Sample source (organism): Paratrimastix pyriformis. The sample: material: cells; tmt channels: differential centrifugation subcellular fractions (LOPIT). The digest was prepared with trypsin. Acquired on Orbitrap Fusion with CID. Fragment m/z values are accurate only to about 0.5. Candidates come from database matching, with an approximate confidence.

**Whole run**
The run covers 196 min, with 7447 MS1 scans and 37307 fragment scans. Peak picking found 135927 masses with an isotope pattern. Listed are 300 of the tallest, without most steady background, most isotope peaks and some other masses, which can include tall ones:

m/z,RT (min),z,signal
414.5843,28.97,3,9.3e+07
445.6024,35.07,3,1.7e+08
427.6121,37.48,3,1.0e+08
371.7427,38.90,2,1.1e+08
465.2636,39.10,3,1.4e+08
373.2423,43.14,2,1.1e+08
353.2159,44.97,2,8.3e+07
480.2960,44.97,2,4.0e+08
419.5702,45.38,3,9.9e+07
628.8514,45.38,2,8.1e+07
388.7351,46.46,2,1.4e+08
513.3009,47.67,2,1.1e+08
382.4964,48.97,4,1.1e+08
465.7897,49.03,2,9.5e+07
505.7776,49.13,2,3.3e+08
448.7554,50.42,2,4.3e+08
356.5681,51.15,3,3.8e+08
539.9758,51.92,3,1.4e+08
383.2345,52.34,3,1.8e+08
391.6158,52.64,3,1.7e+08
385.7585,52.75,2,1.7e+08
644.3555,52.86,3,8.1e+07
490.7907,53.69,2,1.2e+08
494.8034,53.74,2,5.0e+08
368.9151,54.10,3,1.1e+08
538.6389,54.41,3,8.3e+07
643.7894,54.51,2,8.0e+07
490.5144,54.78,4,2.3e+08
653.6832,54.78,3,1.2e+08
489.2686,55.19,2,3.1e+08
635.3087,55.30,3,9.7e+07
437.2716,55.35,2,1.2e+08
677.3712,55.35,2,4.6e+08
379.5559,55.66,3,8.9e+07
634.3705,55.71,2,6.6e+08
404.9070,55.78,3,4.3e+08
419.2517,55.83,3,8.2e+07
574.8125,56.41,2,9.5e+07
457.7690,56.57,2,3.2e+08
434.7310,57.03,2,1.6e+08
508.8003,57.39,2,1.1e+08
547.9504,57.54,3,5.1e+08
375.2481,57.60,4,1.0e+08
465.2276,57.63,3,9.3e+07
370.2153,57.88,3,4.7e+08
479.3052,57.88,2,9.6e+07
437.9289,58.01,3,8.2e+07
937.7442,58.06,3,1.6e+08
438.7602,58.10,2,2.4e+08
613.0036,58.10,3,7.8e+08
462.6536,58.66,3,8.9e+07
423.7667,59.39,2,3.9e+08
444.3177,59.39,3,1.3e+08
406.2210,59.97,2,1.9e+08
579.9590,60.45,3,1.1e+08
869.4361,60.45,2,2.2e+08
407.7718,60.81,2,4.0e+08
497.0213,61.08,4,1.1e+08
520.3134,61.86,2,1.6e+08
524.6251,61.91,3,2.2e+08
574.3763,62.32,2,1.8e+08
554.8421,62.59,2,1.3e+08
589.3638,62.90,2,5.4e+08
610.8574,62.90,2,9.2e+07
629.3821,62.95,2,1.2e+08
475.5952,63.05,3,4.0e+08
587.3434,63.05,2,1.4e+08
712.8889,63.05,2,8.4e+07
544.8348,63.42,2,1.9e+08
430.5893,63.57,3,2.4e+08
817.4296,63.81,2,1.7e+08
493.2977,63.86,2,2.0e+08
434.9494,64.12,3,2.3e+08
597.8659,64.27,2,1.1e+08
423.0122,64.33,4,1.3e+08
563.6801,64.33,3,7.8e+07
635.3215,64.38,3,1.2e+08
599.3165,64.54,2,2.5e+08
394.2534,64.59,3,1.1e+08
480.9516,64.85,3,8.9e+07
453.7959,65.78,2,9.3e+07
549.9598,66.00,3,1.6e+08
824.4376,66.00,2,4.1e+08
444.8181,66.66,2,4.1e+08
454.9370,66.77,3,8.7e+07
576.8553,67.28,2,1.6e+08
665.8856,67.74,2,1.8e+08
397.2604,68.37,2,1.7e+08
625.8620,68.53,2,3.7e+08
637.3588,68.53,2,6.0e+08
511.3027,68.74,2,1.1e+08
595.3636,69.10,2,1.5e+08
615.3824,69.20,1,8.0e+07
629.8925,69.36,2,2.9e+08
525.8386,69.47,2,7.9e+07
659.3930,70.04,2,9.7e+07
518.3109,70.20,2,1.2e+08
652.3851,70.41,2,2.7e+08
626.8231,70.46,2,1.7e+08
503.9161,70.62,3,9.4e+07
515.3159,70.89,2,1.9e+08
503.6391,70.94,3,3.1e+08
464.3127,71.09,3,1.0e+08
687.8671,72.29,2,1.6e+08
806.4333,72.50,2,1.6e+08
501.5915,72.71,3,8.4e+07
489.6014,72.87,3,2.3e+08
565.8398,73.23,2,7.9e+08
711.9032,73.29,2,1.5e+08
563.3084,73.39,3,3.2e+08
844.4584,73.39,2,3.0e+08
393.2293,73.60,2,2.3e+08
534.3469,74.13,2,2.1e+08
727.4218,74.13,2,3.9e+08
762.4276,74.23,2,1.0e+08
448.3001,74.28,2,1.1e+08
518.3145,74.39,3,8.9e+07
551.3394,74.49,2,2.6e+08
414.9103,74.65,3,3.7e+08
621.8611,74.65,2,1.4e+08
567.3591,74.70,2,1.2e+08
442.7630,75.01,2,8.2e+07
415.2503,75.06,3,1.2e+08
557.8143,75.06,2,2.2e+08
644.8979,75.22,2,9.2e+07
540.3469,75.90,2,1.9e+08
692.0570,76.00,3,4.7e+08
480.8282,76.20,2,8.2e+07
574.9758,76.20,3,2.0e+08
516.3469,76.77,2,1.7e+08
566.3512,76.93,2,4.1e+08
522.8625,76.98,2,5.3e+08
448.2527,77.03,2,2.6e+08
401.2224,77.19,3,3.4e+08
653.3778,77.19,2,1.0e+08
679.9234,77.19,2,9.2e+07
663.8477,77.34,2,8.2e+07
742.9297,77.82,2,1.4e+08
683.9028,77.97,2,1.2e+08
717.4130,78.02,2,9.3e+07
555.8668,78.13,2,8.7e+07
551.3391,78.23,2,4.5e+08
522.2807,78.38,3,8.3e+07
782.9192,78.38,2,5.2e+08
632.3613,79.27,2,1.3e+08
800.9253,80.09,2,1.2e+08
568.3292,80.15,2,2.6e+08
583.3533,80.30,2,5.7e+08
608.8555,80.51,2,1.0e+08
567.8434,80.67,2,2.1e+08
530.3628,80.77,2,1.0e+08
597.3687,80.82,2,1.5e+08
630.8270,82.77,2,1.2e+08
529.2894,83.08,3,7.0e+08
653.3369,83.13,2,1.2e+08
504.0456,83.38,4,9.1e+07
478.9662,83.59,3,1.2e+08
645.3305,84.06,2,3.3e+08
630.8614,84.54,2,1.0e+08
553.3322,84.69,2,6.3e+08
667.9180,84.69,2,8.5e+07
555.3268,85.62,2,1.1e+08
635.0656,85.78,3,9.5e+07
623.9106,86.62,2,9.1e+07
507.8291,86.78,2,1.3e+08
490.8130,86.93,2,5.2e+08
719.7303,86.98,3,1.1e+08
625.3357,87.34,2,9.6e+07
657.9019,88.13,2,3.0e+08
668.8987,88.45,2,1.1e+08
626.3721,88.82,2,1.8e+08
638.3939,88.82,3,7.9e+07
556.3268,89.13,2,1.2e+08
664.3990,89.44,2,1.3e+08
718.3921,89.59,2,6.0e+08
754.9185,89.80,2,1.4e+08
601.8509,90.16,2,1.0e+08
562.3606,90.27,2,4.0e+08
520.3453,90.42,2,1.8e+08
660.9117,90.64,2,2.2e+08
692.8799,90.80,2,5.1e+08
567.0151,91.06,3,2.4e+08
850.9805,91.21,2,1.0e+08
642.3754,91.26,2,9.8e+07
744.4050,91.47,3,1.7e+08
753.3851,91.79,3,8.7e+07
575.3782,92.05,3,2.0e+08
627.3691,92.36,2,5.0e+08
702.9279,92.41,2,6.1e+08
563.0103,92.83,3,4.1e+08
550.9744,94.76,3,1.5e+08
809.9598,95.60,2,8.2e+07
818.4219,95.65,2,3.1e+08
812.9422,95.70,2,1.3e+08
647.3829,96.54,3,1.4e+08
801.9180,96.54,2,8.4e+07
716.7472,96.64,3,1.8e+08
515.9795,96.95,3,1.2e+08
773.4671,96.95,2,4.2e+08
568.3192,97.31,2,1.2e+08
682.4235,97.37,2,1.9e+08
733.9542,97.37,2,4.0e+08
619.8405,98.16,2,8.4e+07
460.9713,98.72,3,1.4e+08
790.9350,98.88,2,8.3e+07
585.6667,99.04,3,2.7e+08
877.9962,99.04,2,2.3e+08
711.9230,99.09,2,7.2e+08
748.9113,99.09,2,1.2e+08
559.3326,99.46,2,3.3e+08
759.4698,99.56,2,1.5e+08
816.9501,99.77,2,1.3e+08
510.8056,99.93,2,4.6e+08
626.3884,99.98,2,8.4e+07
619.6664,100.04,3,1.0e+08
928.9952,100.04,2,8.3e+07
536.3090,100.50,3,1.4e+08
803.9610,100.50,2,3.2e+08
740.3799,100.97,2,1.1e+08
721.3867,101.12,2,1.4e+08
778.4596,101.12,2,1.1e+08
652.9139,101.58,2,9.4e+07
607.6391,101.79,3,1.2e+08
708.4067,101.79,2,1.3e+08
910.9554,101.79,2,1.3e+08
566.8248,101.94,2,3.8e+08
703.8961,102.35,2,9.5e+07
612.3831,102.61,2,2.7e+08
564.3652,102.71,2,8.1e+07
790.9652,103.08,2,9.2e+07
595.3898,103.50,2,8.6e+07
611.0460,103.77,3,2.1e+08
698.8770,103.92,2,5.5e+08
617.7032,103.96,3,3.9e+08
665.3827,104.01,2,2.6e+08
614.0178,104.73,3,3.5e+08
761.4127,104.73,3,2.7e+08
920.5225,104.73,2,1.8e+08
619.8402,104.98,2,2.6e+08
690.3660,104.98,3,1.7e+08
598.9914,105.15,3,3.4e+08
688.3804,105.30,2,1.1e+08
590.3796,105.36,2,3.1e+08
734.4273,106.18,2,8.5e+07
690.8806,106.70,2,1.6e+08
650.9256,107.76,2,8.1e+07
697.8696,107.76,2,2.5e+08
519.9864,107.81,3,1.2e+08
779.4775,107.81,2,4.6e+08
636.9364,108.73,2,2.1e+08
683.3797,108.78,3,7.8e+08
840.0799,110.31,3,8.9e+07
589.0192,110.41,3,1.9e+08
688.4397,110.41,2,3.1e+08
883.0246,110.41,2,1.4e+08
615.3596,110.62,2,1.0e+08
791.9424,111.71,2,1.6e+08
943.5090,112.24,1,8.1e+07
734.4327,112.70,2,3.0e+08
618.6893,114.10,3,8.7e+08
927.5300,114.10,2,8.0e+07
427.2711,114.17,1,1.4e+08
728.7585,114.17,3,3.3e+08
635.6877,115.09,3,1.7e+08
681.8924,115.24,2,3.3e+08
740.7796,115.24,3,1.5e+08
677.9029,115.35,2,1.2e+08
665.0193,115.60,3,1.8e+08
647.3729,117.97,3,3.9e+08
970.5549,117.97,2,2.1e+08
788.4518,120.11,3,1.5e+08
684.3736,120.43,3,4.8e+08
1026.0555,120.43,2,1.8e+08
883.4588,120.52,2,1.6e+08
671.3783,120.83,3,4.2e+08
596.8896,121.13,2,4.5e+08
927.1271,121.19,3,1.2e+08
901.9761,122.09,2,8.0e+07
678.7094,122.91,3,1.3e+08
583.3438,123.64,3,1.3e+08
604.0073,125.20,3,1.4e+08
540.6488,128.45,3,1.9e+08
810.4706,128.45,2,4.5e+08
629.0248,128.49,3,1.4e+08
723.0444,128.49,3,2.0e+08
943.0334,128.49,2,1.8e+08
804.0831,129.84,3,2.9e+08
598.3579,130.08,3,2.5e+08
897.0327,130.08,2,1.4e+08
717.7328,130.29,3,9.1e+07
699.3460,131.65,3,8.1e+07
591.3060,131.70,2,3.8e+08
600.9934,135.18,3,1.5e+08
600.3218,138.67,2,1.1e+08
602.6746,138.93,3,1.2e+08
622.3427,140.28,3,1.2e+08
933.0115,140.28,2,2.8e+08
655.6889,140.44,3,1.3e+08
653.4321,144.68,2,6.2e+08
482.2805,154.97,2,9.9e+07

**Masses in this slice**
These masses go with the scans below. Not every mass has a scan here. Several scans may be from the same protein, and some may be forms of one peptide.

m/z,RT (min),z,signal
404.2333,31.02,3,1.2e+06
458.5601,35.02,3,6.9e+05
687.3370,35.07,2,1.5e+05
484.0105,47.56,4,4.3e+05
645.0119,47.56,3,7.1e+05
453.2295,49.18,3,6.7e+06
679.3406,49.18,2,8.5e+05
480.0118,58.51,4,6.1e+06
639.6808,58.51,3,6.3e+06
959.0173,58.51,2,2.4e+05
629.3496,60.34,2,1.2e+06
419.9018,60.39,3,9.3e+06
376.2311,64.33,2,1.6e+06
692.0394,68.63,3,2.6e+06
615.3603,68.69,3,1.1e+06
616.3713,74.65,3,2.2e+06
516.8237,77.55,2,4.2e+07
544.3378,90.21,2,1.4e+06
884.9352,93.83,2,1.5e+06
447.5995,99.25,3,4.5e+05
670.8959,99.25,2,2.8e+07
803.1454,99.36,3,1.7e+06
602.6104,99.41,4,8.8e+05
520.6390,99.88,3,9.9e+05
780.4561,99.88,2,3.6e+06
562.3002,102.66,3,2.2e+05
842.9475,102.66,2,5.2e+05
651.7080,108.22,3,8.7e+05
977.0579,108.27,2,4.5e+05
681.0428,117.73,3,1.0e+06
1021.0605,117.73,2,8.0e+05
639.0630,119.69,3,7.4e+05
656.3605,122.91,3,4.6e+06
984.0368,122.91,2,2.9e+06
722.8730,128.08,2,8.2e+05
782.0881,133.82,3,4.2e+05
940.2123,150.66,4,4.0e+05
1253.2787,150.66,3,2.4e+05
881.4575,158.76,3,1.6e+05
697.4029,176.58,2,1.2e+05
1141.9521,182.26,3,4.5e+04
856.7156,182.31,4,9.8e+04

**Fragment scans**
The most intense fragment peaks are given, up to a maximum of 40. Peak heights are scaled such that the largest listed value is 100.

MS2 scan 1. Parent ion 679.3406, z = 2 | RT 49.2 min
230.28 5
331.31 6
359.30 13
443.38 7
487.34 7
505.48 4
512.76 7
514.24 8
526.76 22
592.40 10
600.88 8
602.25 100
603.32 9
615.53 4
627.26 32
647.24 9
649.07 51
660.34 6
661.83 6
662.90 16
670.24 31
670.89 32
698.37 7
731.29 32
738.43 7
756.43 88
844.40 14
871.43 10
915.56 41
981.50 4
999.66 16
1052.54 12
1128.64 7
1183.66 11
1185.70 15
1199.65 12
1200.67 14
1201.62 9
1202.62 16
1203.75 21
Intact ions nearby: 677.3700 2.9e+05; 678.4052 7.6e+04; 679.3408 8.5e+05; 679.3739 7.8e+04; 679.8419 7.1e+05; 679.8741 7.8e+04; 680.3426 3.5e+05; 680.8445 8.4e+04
Match: (tmt)-EQDELAHMR (near certain)
Assigned peaks: a1 at 331.31 | b1 at 359.30 | y3 at 443.38 | b2 at 487.34 | y4 at 514.24 | b7(2+) at 526.76 | b8(2+) at 592.40 | b3 at 602.25 | b3 M+1 at 603.32 | y5 at 627.26 | precursor-H2O(2+) at 670.24 | b4 at 731.29 | y6-H2O at 738.43 | y6 at 756.43 | b5 at 844.40 | y7 at 871.43 | b6 at 915.56 | y8-H2O at 981.50 | y8 at 999.66 | b7 at 1052.54 | b8 at 1183.66

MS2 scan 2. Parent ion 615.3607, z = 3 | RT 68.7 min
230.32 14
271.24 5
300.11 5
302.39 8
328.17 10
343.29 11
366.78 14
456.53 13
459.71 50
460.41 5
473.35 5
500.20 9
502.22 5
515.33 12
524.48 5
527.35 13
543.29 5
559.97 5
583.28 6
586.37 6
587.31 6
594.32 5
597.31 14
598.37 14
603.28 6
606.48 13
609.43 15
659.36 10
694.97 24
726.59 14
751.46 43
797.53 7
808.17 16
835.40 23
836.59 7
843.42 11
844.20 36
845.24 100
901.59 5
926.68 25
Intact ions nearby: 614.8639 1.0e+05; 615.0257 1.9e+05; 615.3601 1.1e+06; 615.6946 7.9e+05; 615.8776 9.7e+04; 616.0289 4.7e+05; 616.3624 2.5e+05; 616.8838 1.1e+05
Match: (tmt)-LLAAQAEGEEAK(tmt)R (near certain)
Assigned peaks: y3(2+) at 302.39 | b1 at 343.29 | y4(2+) at 366.78 | b2 at 456.53 | y6(2+) at 459.71 | y2-NH3 or y7-H2O(2+) at 515.33 | y7(2+) at 524.48 | b3 at 527.35 | y8(2+) at 559.97 | y3-NH3 at 586.37 | b4 at 598.37 | y3 at 603.28 | precursor-H2O(3+) at 609.43 | y10(2+) at 659.36 | y11(2+) at 694.97 | b5 at 726.59 | y12(2+) at 751.46 | b6 at 797.53 | b12(2+) at 835.40 | y6-NH3 at 901.59 | b7 at 926.68

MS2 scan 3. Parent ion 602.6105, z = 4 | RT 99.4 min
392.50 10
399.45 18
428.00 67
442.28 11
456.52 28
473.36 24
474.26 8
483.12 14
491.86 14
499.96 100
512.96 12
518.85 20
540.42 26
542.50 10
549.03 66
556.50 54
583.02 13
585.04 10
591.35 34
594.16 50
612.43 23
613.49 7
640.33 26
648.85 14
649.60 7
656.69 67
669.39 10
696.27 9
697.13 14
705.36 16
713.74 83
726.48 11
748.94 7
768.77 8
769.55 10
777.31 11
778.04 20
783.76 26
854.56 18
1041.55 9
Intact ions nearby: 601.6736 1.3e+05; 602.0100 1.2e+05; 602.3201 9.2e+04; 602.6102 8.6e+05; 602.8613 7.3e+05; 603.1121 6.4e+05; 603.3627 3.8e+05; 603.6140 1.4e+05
Match: (tmt)-LVGLGNAQNISISNPARPK(tmt) (near certain)
Assigned peaks: y5(2+) at 399.45 | b7(2+) at 428.00 | b2 at 442.28 | y2 at 473.36 | y2 M+1 at 474.26 | y7(2+) at 499.96 | y12(3+) at 518.85 | y13(3+) at 542.50 | b9(2+) at 549.03 | y8(2+) at 556.50 | b4 at 612.43 | b4 M+1 at 613.49 | b11(2+) at 648.85 | y10(2+) at 656.69 | b5 at 669.39 | b12(2+) at 705.36 | y11(2+) at 713.74 | b13(2+) at 748.94 | b7 or b15(2+) at 854.56

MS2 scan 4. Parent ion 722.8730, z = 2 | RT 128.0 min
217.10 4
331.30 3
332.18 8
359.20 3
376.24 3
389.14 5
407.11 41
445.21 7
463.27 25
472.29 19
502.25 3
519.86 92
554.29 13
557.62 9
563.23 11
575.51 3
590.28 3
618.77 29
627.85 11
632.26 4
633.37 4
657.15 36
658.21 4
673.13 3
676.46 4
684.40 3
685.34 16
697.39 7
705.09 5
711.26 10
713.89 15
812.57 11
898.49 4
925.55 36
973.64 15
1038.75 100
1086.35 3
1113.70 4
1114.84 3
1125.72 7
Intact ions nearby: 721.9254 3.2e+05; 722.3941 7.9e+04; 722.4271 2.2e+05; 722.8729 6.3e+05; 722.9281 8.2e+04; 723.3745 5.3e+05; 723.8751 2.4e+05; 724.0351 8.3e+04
Match: (tmt)-ELPQDLLSEDG (near certain)
Assigned peaks: a1 at 331.30 | b1 at 359.20 | y4-H2O at 389.14 | y4 at 407.11 | b2 at 472.29 | y5-H2O at 502.25 | b4 at 697.39 | precursor-H2O(2+) at 713.89 | b5 at 812.57 | b6 at 925.55 | y9 at 973.64 | b7 at 1038.75 | b8 at 1125.72

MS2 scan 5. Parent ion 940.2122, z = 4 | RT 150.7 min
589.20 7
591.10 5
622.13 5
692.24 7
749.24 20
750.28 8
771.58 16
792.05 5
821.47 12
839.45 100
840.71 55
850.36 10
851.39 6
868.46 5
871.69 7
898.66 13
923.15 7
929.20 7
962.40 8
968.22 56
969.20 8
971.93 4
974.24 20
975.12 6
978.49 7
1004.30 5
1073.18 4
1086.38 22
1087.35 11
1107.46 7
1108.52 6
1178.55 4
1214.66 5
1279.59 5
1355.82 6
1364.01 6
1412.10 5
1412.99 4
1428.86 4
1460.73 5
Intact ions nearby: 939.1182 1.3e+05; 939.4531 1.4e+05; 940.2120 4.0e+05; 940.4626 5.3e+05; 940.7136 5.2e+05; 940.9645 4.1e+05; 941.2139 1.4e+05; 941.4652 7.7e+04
Match: (tmt)-IAAEGPAPPPPAEPPC(cam)LGELWVTAEQTGTDDDAR (very likely)
Assigned peaks: y5 at 591.10 | y6 at 692.24 | y7 at 749.24 | y7 M+1 at 750.28 | b7-H2O at 821.47 | b7 at 839.45 | y8 at 850.36 | y8 M+1 at 851.39 | y9 at 978.49 | y10 at 1107.46 | y11 at 1178.55 | y12 at 1279.59 | y26(2+) at 1412.10

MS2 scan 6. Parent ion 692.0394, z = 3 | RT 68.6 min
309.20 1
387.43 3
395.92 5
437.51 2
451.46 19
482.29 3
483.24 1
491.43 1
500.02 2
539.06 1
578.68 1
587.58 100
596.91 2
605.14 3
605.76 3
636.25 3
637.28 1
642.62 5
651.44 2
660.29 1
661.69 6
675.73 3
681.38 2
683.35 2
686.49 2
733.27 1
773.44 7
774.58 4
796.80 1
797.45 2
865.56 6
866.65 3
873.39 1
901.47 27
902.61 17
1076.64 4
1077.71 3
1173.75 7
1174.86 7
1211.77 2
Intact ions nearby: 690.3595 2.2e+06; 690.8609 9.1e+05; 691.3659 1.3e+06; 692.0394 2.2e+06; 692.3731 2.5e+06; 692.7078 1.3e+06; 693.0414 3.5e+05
Match: (tmt)-FSATHQPPNPSAQPPLR (near certain)
Assigned peaks: b5(2+) at 387.43 | b6(2+) at 451.46 | y4 at 482.29 | y4 M+1 at 483.24 | b7(2+) at 500.02 | y11(2+) at 587.58 | b4 at 636.25 | b4 M+1 at 637.28 | y6 at 681.38 | b5 at 773.44 | b5 M+1 at 774.58 | y8 at 865.56 | y8 M+1 at 866.65 | b6 at 901.47 | b6 M+1 at 902.61 | y10 at 1076.64 | y10 M+1 at 1077.71 | y11 at 1173.75

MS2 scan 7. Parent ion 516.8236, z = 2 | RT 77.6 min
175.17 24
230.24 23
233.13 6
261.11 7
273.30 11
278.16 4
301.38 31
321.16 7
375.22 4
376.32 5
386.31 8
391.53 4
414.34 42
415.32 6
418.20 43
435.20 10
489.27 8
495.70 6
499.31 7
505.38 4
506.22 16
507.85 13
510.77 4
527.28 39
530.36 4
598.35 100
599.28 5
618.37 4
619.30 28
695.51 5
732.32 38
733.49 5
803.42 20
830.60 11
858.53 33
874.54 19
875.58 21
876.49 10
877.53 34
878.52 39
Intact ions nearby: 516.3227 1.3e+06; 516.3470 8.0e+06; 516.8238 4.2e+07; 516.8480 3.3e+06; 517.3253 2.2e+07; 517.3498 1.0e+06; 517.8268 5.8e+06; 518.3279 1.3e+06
Match: (tmt)-ALIAPYR (near certain)
Assigned peaks: y1 at 175.17 | a1 at 273.30 | y2-NH3 at 321.16 | a2 at 386.31 | b2 at 414.34 | b2 M+1 at 415.32 | y3-NH3 at 418.20 | y3 at 435.20 | y4-NH3 at 489.27 | a3 at 499.31 | y4 at 506.22 | precursor-H2O(2+) at 507.85 | b3 at 527.28 | b4 at 598.35 | b4 M+1 at 599.28 | y5 at 619.30 | b5 at 695.51 | y6 at 732.32 | y6 M+1 at 733.49 | b6 at 858.53

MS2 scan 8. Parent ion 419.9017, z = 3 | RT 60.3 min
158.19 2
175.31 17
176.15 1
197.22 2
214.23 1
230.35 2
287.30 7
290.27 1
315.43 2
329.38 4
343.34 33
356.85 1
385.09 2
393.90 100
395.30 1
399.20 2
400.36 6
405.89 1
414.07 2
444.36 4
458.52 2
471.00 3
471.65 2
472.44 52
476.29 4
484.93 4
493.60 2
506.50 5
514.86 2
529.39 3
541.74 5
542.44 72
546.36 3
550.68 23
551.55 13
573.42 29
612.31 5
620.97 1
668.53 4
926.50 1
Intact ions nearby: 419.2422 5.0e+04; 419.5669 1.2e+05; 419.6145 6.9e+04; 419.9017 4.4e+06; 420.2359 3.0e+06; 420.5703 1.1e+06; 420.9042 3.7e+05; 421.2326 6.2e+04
Match: (tmt)-LEGRPWDR (near certain)
Assigned peaks: y1 at 175.31 | y4(2+) at 287.30 | y2 at 290.27 | b1 or b4(2+) at 343.34 | y6(2+) at 393.90 | precursor-H2O(3+) at 414.07 | a2 at 444.36 | b2 at 472.44 | y3 at 476.29 | b6(2+) at 484.93 | b3 at 529.39 | b7(2+) at 542.44 | y4 at 573.42 | b4-NH3 at 668.53

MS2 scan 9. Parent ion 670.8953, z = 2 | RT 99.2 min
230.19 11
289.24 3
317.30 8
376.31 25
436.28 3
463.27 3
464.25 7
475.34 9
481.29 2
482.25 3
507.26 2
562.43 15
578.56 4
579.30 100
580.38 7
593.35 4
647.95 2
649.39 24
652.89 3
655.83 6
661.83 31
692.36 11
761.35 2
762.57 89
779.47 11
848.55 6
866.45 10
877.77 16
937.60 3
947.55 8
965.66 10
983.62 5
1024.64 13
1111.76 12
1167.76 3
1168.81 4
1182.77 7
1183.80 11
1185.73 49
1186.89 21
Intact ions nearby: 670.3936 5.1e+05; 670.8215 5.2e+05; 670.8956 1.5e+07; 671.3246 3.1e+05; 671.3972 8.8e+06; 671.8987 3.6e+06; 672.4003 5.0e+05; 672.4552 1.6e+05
Match: (tmt)-YADISSVK(tmt) (near certain)
Assigned peaks: y1 at 376.31 | a2 at 436.28 | b2 at 464.25 | y2 at 475.34 | y3 at 562.43 | b3 at 579.30 | b3 M+1 at 580.38 | y4 at 649.39 | precursor-H2O(2+) at 661.83 | b4 at 692.36 | b5-H2O at 761.35 | y5 at 762.57 | b5 at 779.47 | b6-H2O at 848.55 | b6 at 866.45 | a7 at 937.60 | b7-H2O at 947.55 | b7 at 965.66

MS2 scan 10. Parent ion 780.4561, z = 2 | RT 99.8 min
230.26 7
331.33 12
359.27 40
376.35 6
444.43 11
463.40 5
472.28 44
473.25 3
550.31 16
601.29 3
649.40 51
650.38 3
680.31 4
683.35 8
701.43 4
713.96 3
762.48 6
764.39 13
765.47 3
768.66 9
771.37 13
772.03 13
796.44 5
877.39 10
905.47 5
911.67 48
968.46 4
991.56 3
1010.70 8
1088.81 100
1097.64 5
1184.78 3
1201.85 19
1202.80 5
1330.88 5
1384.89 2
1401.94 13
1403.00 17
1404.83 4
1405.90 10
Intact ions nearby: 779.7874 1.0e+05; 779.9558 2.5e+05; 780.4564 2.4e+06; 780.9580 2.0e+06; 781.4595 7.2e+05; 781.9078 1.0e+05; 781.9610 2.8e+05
Match: (tmt)-ELPNLDVSSK(tmt) (near certain)
Assigned peaks: a1 at 331.33 | b1 at 359.27 | y1 at 376.35 | a2 at 444.43 | y2 at 463.40 | b2 at 472.28 | b2 M+1 at 473.25 | y3 at 550.31 | y9(2+) at 601.29 | y4 at 649.40 | y4 M+1 at 650.38 | b4 at 683.35 | y5 at 764.39 | y5 M+1 at 765.47 | precursor-H2O(2+) at 771.37 | b5 at 796.44 | y6 at 877.39 | b6 at 911.67 | y7 at 991.56 | b7 at 1010.70 | y8 at 1088.81 | b8 at 1097.64 | y9 at 1201.85 | y9 M+1 at 1202.80

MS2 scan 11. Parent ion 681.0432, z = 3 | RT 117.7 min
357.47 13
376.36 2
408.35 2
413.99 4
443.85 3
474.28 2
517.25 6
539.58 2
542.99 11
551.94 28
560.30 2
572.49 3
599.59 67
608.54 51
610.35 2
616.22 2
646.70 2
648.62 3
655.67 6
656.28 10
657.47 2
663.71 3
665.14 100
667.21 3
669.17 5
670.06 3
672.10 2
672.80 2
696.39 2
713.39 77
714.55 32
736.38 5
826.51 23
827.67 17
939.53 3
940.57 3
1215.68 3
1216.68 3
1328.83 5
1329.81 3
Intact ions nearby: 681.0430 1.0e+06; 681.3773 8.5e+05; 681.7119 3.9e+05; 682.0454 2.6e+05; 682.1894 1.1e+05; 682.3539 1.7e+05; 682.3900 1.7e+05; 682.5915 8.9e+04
Match: (tmt)-AEVDGGGADTLIPVGTIAR (very likely)
Assigned peaks: y7(2+) at 357.47 | y8(2+) at 413.99 | y5 at 517.25 | b10-H2O(2+) at 542.99 | b10(2+) at 551.94 | b11-H2O(2+) at 599.59 | b11(2+) at 608.54 | b12-H2O(2+) or b12-NH3(2+) at 656.28 | b12(2+) at 665.14 | y7-NH3 at 696.39 | y7 at 713.39 | y7 M+1 at 714.55 | y8 at 826.51 | y9 at 939.53 | b11 at 1215.68 | b11 M+1 at 1216.68 | b12 at 1328.83 | b12 M+1 at 1329.81

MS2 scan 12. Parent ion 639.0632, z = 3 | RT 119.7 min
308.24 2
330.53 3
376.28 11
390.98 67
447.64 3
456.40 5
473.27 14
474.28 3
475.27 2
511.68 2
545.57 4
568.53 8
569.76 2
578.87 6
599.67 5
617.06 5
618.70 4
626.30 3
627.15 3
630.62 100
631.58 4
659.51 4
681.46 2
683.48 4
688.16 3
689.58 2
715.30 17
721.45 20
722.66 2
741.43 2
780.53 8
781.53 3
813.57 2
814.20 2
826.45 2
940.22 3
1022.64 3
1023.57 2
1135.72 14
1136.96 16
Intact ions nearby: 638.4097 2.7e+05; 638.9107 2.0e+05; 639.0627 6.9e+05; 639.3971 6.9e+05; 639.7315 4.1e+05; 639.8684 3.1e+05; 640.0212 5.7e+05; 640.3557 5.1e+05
Match: no peptide assigned

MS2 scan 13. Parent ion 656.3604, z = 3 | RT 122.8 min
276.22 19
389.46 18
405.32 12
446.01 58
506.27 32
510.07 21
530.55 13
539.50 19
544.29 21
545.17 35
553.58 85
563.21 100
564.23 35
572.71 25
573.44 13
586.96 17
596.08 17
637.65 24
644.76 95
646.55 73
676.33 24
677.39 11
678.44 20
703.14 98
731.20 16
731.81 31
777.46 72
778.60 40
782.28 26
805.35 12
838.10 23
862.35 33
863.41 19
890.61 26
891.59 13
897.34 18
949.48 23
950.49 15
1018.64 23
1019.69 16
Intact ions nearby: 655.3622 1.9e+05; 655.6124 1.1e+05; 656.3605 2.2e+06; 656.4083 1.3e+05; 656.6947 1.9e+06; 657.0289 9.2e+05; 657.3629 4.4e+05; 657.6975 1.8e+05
Match: (tmt)-FTSLVLQSGELGTETR (near certain)
Assigned peaks: y2 at 276.22 | y3 at 405.32 | y4 at 506.27 | y10(2+) at 539.50 | b8-H2O(2+) at 544.29 | b8(2+) at 553.58 | y5 at 563.21 | y5 M+1 at 564.23 | y11-H2O(2+) at 586.96 | y11(2+) at 596.08 | b10(2+) at 646.55 | y6 at 676.33 | y6 M+1 at 677.39 | b4 at 678.44 | b11(2+) at 703.14 | b12(2+) at 731.81 | b5 at 777.46 | b5 M+1 at 778.60 | b13(2+) at 782.28 | y7 at 805.35 | y8 at 862.35 | y8 M+1 at 863.41 | b6 at 890.61 | b6 M+1 at 891.59 | b15(2+) at 897.34 | y9 at 949.48 | y9 M+1 at 950.49 | b7 at 1018.64 | b7 M+1 at 1019.69

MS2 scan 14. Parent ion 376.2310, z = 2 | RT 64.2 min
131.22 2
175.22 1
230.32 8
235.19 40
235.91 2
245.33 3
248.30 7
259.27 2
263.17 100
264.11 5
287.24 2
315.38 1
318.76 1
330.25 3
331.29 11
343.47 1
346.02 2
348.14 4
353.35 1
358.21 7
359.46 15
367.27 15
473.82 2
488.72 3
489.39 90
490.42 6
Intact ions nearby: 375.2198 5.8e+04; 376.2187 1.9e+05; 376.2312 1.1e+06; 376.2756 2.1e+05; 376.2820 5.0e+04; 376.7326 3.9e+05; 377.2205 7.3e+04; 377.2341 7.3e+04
Match: no confident match

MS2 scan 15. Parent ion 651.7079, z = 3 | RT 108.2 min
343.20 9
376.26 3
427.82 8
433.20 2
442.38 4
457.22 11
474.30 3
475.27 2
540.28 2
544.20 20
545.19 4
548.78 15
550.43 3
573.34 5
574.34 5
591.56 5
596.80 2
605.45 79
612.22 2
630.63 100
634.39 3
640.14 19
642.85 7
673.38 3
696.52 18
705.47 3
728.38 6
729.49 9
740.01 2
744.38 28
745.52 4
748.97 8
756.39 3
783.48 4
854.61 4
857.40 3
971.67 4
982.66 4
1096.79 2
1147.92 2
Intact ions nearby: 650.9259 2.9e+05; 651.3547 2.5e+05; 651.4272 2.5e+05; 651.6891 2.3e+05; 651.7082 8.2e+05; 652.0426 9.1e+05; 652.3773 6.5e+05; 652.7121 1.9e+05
Against scan 3, this peptide measures about 454.31 Da lighter. The peaks in common include scan 3's b2, b4, b9(2+), b12(2+) and b13(2+).
Match: (tmt)-LVGLGNAQNISISNPAR (near certain)
Assigned peaks: y3 or b1 at 343.20 | b2 at 442.38 | y4 at 457.22 | y5 at 544.20 | y5 M+1 at 545.19 | b9(2+) at 548.78 | y10(2+) at 550.43 | b10(2+) at 605.45 | b4 at 612.22 | b11-H2O(2+) or y6-NH3 at 640.14 | y12(2+) at 642.85 | b12-H2O(2+) at 696.52 | b12(2+) at 705.47 | b13-H2O(2+) at 740.01 | y7 at 744.38 | y7 M+1 at 745.52 | b13(2+) at 748.97 | y15(2+) at 756.39 | b6 at 783.48 | y8 at 857.40 | y9 at 971.67 | b8 at 982.66 | b9 at 1096.79

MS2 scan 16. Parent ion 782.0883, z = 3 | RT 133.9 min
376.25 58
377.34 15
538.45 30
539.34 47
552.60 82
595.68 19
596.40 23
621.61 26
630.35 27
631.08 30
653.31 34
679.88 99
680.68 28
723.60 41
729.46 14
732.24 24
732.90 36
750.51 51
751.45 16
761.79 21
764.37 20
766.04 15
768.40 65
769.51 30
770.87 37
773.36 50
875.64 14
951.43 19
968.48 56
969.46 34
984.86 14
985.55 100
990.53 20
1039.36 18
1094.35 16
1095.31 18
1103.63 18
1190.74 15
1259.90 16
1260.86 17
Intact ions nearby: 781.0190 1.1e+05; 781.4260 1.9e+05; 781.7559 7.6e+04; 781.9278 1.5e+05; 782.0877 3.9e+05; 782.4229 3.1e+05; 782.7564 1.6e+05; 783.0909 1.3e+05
Match: (tmt)-LGSMTGVDISSVSLDNYK(tmt) (near certain)
Assigned peaks: y1 at 376.25 | y1 M+1 at 377.34 | y2 at 539.34 | b9(2+) at 552.60 | b10(2+) at 595.68 | y9(2+) at 621.61 | b11-H2O(2+) at 630.35 | y3 at 653.31 | b12-H2O(2+) at 679.88 | b13-H2O(2+) at 723.60 | b13(2+) at 732.24 | y4 at 768.40 | y4 M+1 at 769.51 | y6-NH3 at 951.43 | y6 at 968.48 | y6 M+1 at 969.46 | b17(2+) at 984.86 | b8 at 990.53 | b9 at 1103.63 | b10 at 1190.74

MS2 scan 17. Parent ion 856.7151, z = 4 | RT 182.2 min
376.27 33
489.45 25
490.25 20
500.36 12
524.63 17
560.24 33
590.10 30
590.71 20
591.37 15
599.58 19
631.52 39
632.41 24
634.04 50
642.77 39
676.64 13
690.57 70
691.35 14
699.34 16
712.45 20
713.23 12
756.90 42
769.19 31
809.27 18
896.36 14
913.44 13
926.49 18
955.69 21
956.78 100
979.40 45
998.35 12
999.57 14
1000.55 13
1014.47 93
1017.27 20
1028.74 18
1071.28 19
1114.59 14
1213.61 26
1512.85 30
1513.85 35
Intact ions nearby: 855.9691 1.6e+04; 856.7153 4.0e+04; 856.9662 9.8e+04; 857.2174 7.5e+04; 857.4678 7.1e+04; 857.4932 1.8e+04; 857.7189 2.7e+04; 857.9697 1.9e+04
Match: (tmt)-DVFTGFTSLSLDPPM(ox)TLEEVPASIAALK(tmt) (very likely)
Assigned peaks: y1 at 376.27 | y2 at 489.45 | y8(2+) at 500.36 | b3 at 591.37 | b9(2+) at 599.58 | y4 at 631.52 | y16(2+) at 956.78 | y8 at 999.57 | y17(2+) at 1014.47 | y19(2+) at 1114.59 | b12 at 1512.85 | b12 M+1 at 1513.85

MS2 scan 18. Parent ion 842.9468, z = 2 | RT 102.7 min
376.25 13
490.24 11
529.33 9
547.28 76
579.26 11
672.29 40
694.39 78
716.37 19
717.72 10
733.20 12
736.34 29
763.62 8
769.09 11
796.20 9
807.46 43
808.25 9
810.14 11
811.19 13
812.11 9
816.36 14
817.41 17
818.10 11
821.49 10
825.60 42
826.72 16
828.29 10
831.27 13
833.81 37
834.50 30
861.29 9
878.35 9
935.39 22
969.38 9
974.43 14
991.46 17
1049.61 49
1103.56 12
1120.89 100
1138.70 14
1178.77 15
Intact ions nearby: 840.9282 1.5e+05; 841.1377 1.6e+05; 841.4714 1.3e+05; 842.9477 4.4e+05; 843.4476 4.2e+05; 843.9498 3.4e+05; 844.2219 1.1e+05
Match: YSNSIANQLFGNK(tmt) (near certain)
Assigned peaks: y1 at 376.25 | y2 at 490.24 | y3-H2O at 529.33 | y3 at 547.28 | y4 at 694.39 | b7-NH3 at 733.20 | y5 at 807.46 | precursor-H2O(2+) at 833.81 | b8-NH3 at 861.29 | b8 at 878.35 | y6 at 935.39 | b9-NH3 at 974.43 | b9 at 991.46 | y7 at 1049.61 | y8-NH3 at 1103.56

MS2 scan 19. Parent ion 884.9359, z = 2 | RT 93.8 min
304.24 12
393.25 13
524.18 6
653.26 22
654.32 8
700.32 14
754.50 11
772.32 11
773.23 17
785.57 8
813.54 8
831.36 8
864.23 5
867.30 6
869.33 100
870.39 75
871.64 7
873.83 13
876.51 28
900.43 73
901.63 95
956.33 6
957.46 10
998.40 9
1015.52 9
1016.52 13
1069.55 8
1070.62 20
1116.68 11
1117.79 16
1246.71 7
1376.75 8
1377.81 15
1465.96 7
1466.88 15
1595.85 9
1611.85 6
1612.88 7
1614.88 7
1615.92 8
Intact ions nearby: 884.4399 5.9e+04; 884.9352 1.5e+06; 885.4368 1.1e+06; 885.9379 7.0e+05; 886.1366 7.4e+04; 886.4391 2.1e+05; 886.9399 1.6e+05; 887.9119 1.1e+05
Match: (tmt)-YMETN(deam)SLPVAEER (near certain)
Assigned peaks: y2 at 304.24 | b1 at 393.25 | b2 at 524.18 | b3 at 653.26 | b3 M+1 at 654.32 | y6 at 700.32 | b4 at 754.50 | y7 at 813.54 | b5 at 869.33 | y8 at 900.43 | b6 at 956.33 | y9-NH3 at 998.40 | y9 at 1015.52 | b7 at 1069.55 | y10 at 1116.68 | y12 at 1376.75 | b11 at 1465.96

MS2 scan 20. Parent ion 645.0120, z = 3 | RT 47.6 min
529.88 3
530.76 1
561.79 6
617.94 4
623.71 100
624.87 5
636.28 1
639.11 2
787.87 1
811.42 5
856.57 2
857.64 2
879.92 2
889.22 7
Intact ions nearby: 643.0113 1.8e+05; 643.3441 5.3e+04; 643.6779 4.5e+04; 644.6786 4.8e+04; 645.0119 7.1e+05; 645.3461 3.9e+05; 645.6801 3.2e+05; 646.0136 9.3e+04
Match: (tmt)-ESHLDK(tmt)EINSM(ox)R (very likely)
Assigned peaks: y7(2+) at 561.79 | precursor-H2O(3+) at 639.11 | b5 at 811.42

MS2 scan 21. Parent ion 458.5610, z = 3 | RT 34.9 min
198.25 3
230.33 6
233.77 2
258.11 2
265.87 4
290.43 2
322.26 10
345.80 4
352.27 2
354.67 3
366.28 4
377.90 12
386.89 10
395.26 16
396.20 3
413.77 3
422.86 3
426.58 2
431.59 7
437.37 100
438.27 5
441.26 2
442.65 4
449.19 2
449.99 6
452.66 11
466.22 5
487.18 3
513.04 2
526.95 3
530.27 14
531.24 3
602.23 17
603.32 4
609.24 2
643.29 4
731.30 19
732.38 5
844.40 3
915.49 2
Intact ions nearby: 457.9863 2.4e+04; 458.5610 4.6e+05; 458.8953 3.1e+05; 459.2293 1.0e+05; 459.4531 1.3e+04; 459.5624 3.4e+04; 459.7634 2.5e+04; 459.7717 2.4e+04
Relative to scan 1, this peptide measures about 15.99 Da heavier. Shared peaks include that scan's b2, b3, b4, b5, b6 and b7(2+). Shifted by that mass: scan 1's y4 to 530.27, y5 to 643.29.
Match: (tmt)-EQDELAHM(ox)R (near certain)
Assigned peaks: y5(2+) or y2 at 322.26 | b4(2+) at 366.28 | y6-H2O(2+) at 377.90 | y6(2+) at 386.89 | b5-H2O(2+) at 413.77 | b5(2+) at 422.86 | b6-H2O(2+) at 449.19 | precursor-H2O(3+) at 452.66 | b2 at 487.18 | b7(2+) at 526.95 | y4 at 530.27 | y4 M+1 at 531.24 | b3 at 602.23 | b3 M+1 at 603.32 | y5 at 643.29 | b4 at 731.30 | b4 M+1 at 732.38 | b5 at 844.40 | b6 at 915.49

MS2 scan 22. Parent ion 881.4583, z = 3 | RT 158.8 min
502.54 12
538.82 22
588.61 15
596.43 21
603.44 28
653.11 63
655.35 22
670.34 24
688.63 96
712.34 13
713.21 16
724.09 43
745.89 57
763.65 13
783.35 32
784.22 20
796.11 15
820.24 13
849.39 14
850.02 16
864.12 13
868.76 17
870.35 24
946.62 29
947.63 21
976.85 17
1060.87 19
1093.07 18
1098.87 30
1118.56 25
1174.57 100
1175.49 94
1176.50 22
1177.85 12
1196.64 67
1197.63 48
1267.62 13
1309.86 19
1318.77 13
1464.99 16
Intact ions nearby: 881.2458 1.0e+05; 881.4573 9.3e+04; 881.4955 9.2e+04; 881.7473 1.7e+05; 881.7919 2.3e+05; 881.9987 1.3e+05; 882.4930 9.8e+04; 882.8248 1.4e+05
Match: (tmt)-TPELPPLVEVAAPDEAAFN(deam)EFR (likely)
Assigned peaks: b9(2+) at 603.44 | b10(2+) at 653.11 | b4 at 670.34 | b11(2+) at 688.63 | y5 at 713.21 | b12(2+) at 724.09 | b13-H2O(2+) at 763.65 | y10 at 1196.64 | y10 M+1 at 1197.63 | y11 at 1267.62

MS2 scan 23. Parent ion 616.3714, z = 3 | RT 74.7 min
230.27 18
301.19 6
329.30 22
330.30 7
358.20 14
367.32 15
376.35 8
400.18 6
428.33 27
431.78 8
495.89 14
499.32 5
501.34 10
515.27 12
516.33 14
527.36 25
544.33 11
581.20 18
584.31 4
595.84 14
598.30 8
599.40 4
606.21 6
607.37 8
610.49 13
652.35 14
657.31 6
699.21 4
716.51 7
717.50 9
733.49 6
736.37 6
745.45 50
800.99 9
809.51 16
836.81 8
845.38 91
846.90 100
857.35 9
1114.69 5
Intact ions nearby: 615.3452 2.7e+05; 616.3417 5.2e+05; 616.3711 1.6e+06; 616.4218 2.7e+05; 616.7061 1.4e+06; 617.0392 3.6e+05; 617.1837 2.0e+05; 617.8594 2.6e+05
Match: (tmt)-QWLAEQEK(tmt)K(tmt) (near certain)
Assigned peaks: b3(2+) at 329.30 | b1 at 358.20 | y2(2+) at 367.32 | y1 at 376.35 | y3(2+) at 431.78 | y4(2+) at 495.89 | a2 at 516.33 | b2-NH3 at 527.36 | b2 at 544.33 | y6(2+) at 595.84 | precursor-H2O(3+) at 610.49 | y7(2+) at 652.35 | b3 at 657.31 | y2-NH3 at 716.51 | y2 at 733.49 | y8(2+) at 745.45 | b5 at 857.35 | b7 at 1114.69

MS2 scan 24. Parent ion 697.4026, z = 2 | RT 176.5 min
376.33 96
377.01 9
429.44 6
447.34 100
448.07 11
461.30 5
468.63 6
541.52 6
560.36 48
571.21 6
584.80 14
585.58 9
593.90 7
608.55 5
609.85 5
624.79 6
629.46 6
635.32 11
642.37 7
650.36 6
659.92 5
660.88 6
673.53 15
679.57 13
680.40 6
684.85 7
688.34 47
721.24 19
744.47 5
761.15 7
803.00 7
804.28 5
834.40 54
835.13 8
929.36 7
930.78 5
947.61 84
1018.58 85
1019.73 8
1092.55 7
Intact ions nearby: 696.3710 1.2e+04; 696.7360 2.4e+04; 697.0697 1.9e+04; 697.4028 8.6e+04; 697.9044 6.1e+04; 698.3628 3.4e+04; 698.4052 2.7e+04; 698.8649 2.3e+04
Match: (ac)-MITDFALLAK(tmt) (near certain)
Assigned peaks: y1 at 376.33 | y2 at 447.34 | y3 at 560.36 | b5 at 650.36 | y4 at 673.53 | precursor-H2O(2+) at 688.34 | b6 at 721.24 | y5 at 744.47 | b7 at 834.40 | b8 at 947.61 | b9 at 1018.58 | b9 M+1 at 1019.73

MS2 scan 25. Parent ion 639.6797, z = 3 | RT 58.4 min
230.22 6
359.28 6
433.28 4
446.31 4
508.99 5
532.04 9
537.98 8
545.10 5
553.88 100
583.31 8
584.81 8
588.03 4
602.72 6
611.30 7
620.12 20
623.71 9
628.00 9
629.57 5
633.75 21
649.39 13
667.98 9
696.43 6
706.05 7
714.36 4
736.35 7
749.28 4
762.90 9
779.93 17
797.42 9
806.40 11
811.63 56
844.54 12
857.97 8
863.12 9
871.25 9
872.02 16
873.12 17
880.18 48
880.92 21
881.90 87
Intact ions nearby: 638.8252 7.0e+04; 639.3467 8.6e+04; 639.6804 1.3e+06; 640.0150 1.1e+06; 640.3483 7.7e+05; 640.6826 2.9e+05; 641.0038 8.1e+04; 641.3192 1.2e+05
Match: (tmt)-ESHLDK(tmt)EINSMR (near certain)
Assigned peaks: b1 at 359.28 | b2 at 446.31 | y7(2+) at 553.88 | b3 at 583.31 | b6(2+) at 584.81 | y8(2+) at 611.30 | y5 at 620.12 | precursor-H2O(3+) at 633.75 | b7(2+) at 649.39 | y9(2+) at 667.98 | b4 at 696.43 | b8(2+) at 706.05 | y10(2+) at 736.35 | y6 at 749.28 | b9(2+) at 762.90 | y11(2+) at 779.93 | b10-H2O(2+) at 797.42 | b10(2+) at 806.40 | b5 at 811.63 | b11-H2O(2+) at 863.12 | b11(2+) at 872.02

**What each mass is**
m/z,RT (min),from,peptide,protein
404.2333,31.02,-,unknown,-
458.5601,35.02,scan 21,(tmt)-EQDELAHM(ox)R,Cytosolic iron-sulfur protein assembly protein CIAO1 homolog (A0ABQ8USK4)
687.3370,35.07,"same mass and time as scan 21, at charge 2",(tmt)-EQDELAHM(ox)R,Cytosolic iron-sulfur protein assembly protein CIAO1 homolog (A0ABQ8USK4)
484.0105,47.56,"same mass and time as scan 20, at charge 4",(tmt)-ESHLDK(tmt)EINSM(ox)R,Cytosolic iron-sulfur protein assembly protein CIAO1 homolog (A0ABQ8USK4)
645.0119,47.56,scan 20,(tmt)-ESHLDK(tmt)EINSM(ox)R,Cytosolic iron-sulfur protein assembly protein CIAO1 homolog (A0ABQ8USK4)
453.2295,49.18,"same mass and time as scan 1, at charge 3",(tmt)-EQDELAHMR,Cytosolic iron-sulfur protein assembly protein CIAO1 homolog (A0ABQ8USK4)
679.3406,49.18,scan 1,(tmt)-EQDELAHMR,Cytosolic iron-sulfur protein assembly protein CIAO1 homolog (A0ABQ8USK4)
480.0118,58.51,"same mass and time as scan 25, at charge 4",(tmt)-ESHLDK(tmt)EINSMR,Cytosolic iron-sulfur protein assembly protein CIAO1 homolog (A0ABQ8USK4)
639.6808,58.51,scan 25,(tmt)-ESHLDK(tmt)EINSMR,Cytosolic iron-sulfur protein assembly protein CIAO1 homolog (A0ABQ8USK4)
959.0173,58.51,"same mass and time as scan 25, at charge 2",(tmt)-ESHLDK(tmt)EINSMR,Cytosolic iron-sulfur protein assembly protein CIAO1 homolog (A0ABQ8USK4)
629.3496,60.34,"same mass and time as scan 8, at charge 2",(tmt)-LEGRPWDR,Hydrogenase maturase HydE (M4QSW6)
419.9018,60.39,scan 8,(tmt)-LEGRPWDR,Hydrogenase maturase HydE (M4QSW6)
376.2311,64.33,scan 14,unknown,-
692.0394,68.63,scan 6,(tmt)-FSATHQPPNPSAQPPLR,Cytosolic iron-sulfur protein assembly protein CIAO1 homolog (A0ABQ8USK4)
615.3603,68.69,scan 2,(tmt)-LLAAQAEGEEAK(tmt)R,tRNA (Guanine-N(7)-)-methyltransferase subunit TRM82 (A0ABQ8U8L1)
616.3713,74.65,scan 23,(tmt)-QWLAEQEK(tmt)K(tmt),Cytosolic iron-sulfur protein assembly protein CIAO1 homolog (A0ABQ8USK4)
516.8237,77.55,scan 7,(tmt)-ALIAPYR,Cytosolic iron-sulfur protein assembly protein CIAO1 homolog (A0ABQ8USK4)
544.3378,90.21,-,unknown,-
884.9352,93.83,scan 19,(tmt)-YMETN(deam)SLPVAEER,Cytosolic iron-sulfur protein assembly protein CIAO1 homolog (A0ABQ8USK4)
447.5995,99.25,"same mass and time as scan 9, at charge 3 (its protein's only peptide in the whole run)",(tmt)-YADISSVK(tmt),F-box domain-containing protein (A0ABQ8UNU6) (rests on one peptide)
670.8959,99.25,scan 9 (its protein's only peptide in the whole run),(tmt)-YADISSVK(tmt),F-box domain-containing protein (A0ABQ8UNU6) (rests on one peptide)
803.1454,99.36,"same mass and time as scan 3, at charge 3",(tmt)-LVGLGNAQNISISNPARPK(tmt),Nicotinic receptor-associated protein 1 (A0ABQ8UIB4)
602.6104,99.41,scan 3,(tmt)-LVGLGNAQNISISNPARPK(tmt),Nicotinic receptor-associated protein 1 (A0ABQ8UIB4)
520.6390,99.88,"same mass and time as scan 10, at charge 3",(tmt)-ELPNLDVSSK(tmt),Nicotinic receptor-associated protein 1 (A0ABQ8UIB4)
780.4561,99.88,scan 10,(tmt)-ELPNLDVSSK(tmt),Nicotinic receptor-associated protein 1 (A0ABQ8UIB4)
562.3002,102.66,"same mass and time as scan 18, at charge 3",YSNSIANQLFGNK(tmt),Hydrogenase maturase HydE (M4QSW6)
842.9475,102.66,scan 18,YSNSIANQLFGNK(tmt),Hydrogenase maturase HydE (M4QSW6)
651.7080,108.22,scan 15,(tmt)-LVGLGNAQNISISNPAR,Nicotinic receptor-associated protein 1 (A0ABQ8UIB4)
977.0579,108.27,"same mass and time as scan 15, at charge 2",(tmt)-LVGLGNAQNISISNPAR,Nicotinic receptor-associated protein 1 (A0ABQ8UIB4)
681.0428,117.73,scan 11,(tmt)-AEVDGGGADTLIPVGTIAR,Hydrogenase maturase HydE (M4QSW6)
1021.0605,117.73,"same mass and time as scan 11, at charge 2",(tmt)-AEVDGGGADTLIPVGTIAR,Hydrogenase maturase HydE (M4QSW6)
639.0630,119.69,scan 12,unknown,-
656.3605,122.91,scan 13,(tmt)-FTSLVLQSGELGTETR,Hydrogenase maturase HydE (M4QSW6)
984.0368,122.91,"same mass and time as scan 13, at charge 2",(tmt)-FTSLVLQSGELGTETR,Hydrogenase maturase HydE (M4QSW6)
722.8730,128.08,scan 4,(tmt)-ELPQDLLSEDG,Cytosolic iron-sulfur protein assembly protein CIAO1 homolog (A0ABQ8USK4)
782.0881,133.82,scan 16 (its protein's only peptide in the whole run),(tmt)-LGSMTGVDISSVSLDNYK(tmt),mRNA (guanine-N(7))-methyltransferase (A0ABQ8US10) (rests on one peptide)
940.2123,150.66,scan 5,(tmt)-IAAEGPAPPPPAEPPC(cam)LGELWVTAEQTGTDDDAR,tRNA (Guanine-N(7)-)-methyltransferase subunit TRM82 (A0ABQ8U8L1)
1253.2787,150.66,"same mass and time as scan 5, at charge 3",(tmt)-IAAEGPAPPPPAEPPC(cam)LGELWVTAEQTGTDDDAR,tRNA (Guanine-N(7)-)-methyltransferase subunit TRM82 (A0ABQ8U8L1)
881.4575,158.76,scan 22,(tmt)-TPELPPLVEVAAPDEAAFN(deam)EFR (uncertain),"Cytosolic iron-sulfur protein assembly protein CIAO1 homolog (A0ABQ8USK4), if the peptide is right"
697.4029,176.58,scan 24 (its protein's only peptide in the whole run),(ac)-MITDFALLAK(tmt),CCHC-type domain-containing protein (A0ABQ8U5F9) (rests on one peptide)
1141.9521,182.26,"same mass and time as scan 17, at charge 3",(tmt)-DVFTGFTSLSLDPPM(ox)TLEEVPASIAALK(tmt),Cytosolic iron-sulfur protein assembly protein CIAO1 homolog (A0ABQ8USK4)
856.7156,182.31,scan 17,(tmt)-DVFTGFTSLSLDPPM(ox)TLEEVPASIAALK(tmt),Cytosolic iron-sulfur protein assembly protein CIAO1 homolog (A0ABQ8USK4)

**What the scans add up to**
- Scans 1, 4, 6, 7, 17, 19, 20, 21, 23 and 25: 8 peptides of Cytosolic iron-sulfur protein assembly protein CIAO1 homolog (PAPYR_1294, A0ABQ8USK4). These scans cover residues 507-515, 536-548, 562-568, 616-627, 670-678, 749-759, 803-830 and 926-942 of its 948 residues. Scan 22 may belong here too.
- Scans 2 and 5: 2 peptides of tRNA (Guanine-N(7)-)-methyltransferase subunit TRM82 (PAPYR_9392, A0ABQ8U8L1). These scans cover residues 478-511 and 613-625 of its 668 residues.
- Scans 3, 10 and 15: 3 peptides of Nicotinic receptor-associated protein 1 (PAPYR_5258, A0ABQ8UIB4). These scans cover residues 22-31 and 93-111 of its 572 residues.
- Scans 8, 11, 13 and 18: 4 peptides of Hydrogenase maturase HydE (PAPYR_4383, M4QSW6). These scans cover residues 95-107, 158-173, 315-322 and 398-416 of its 458 residues.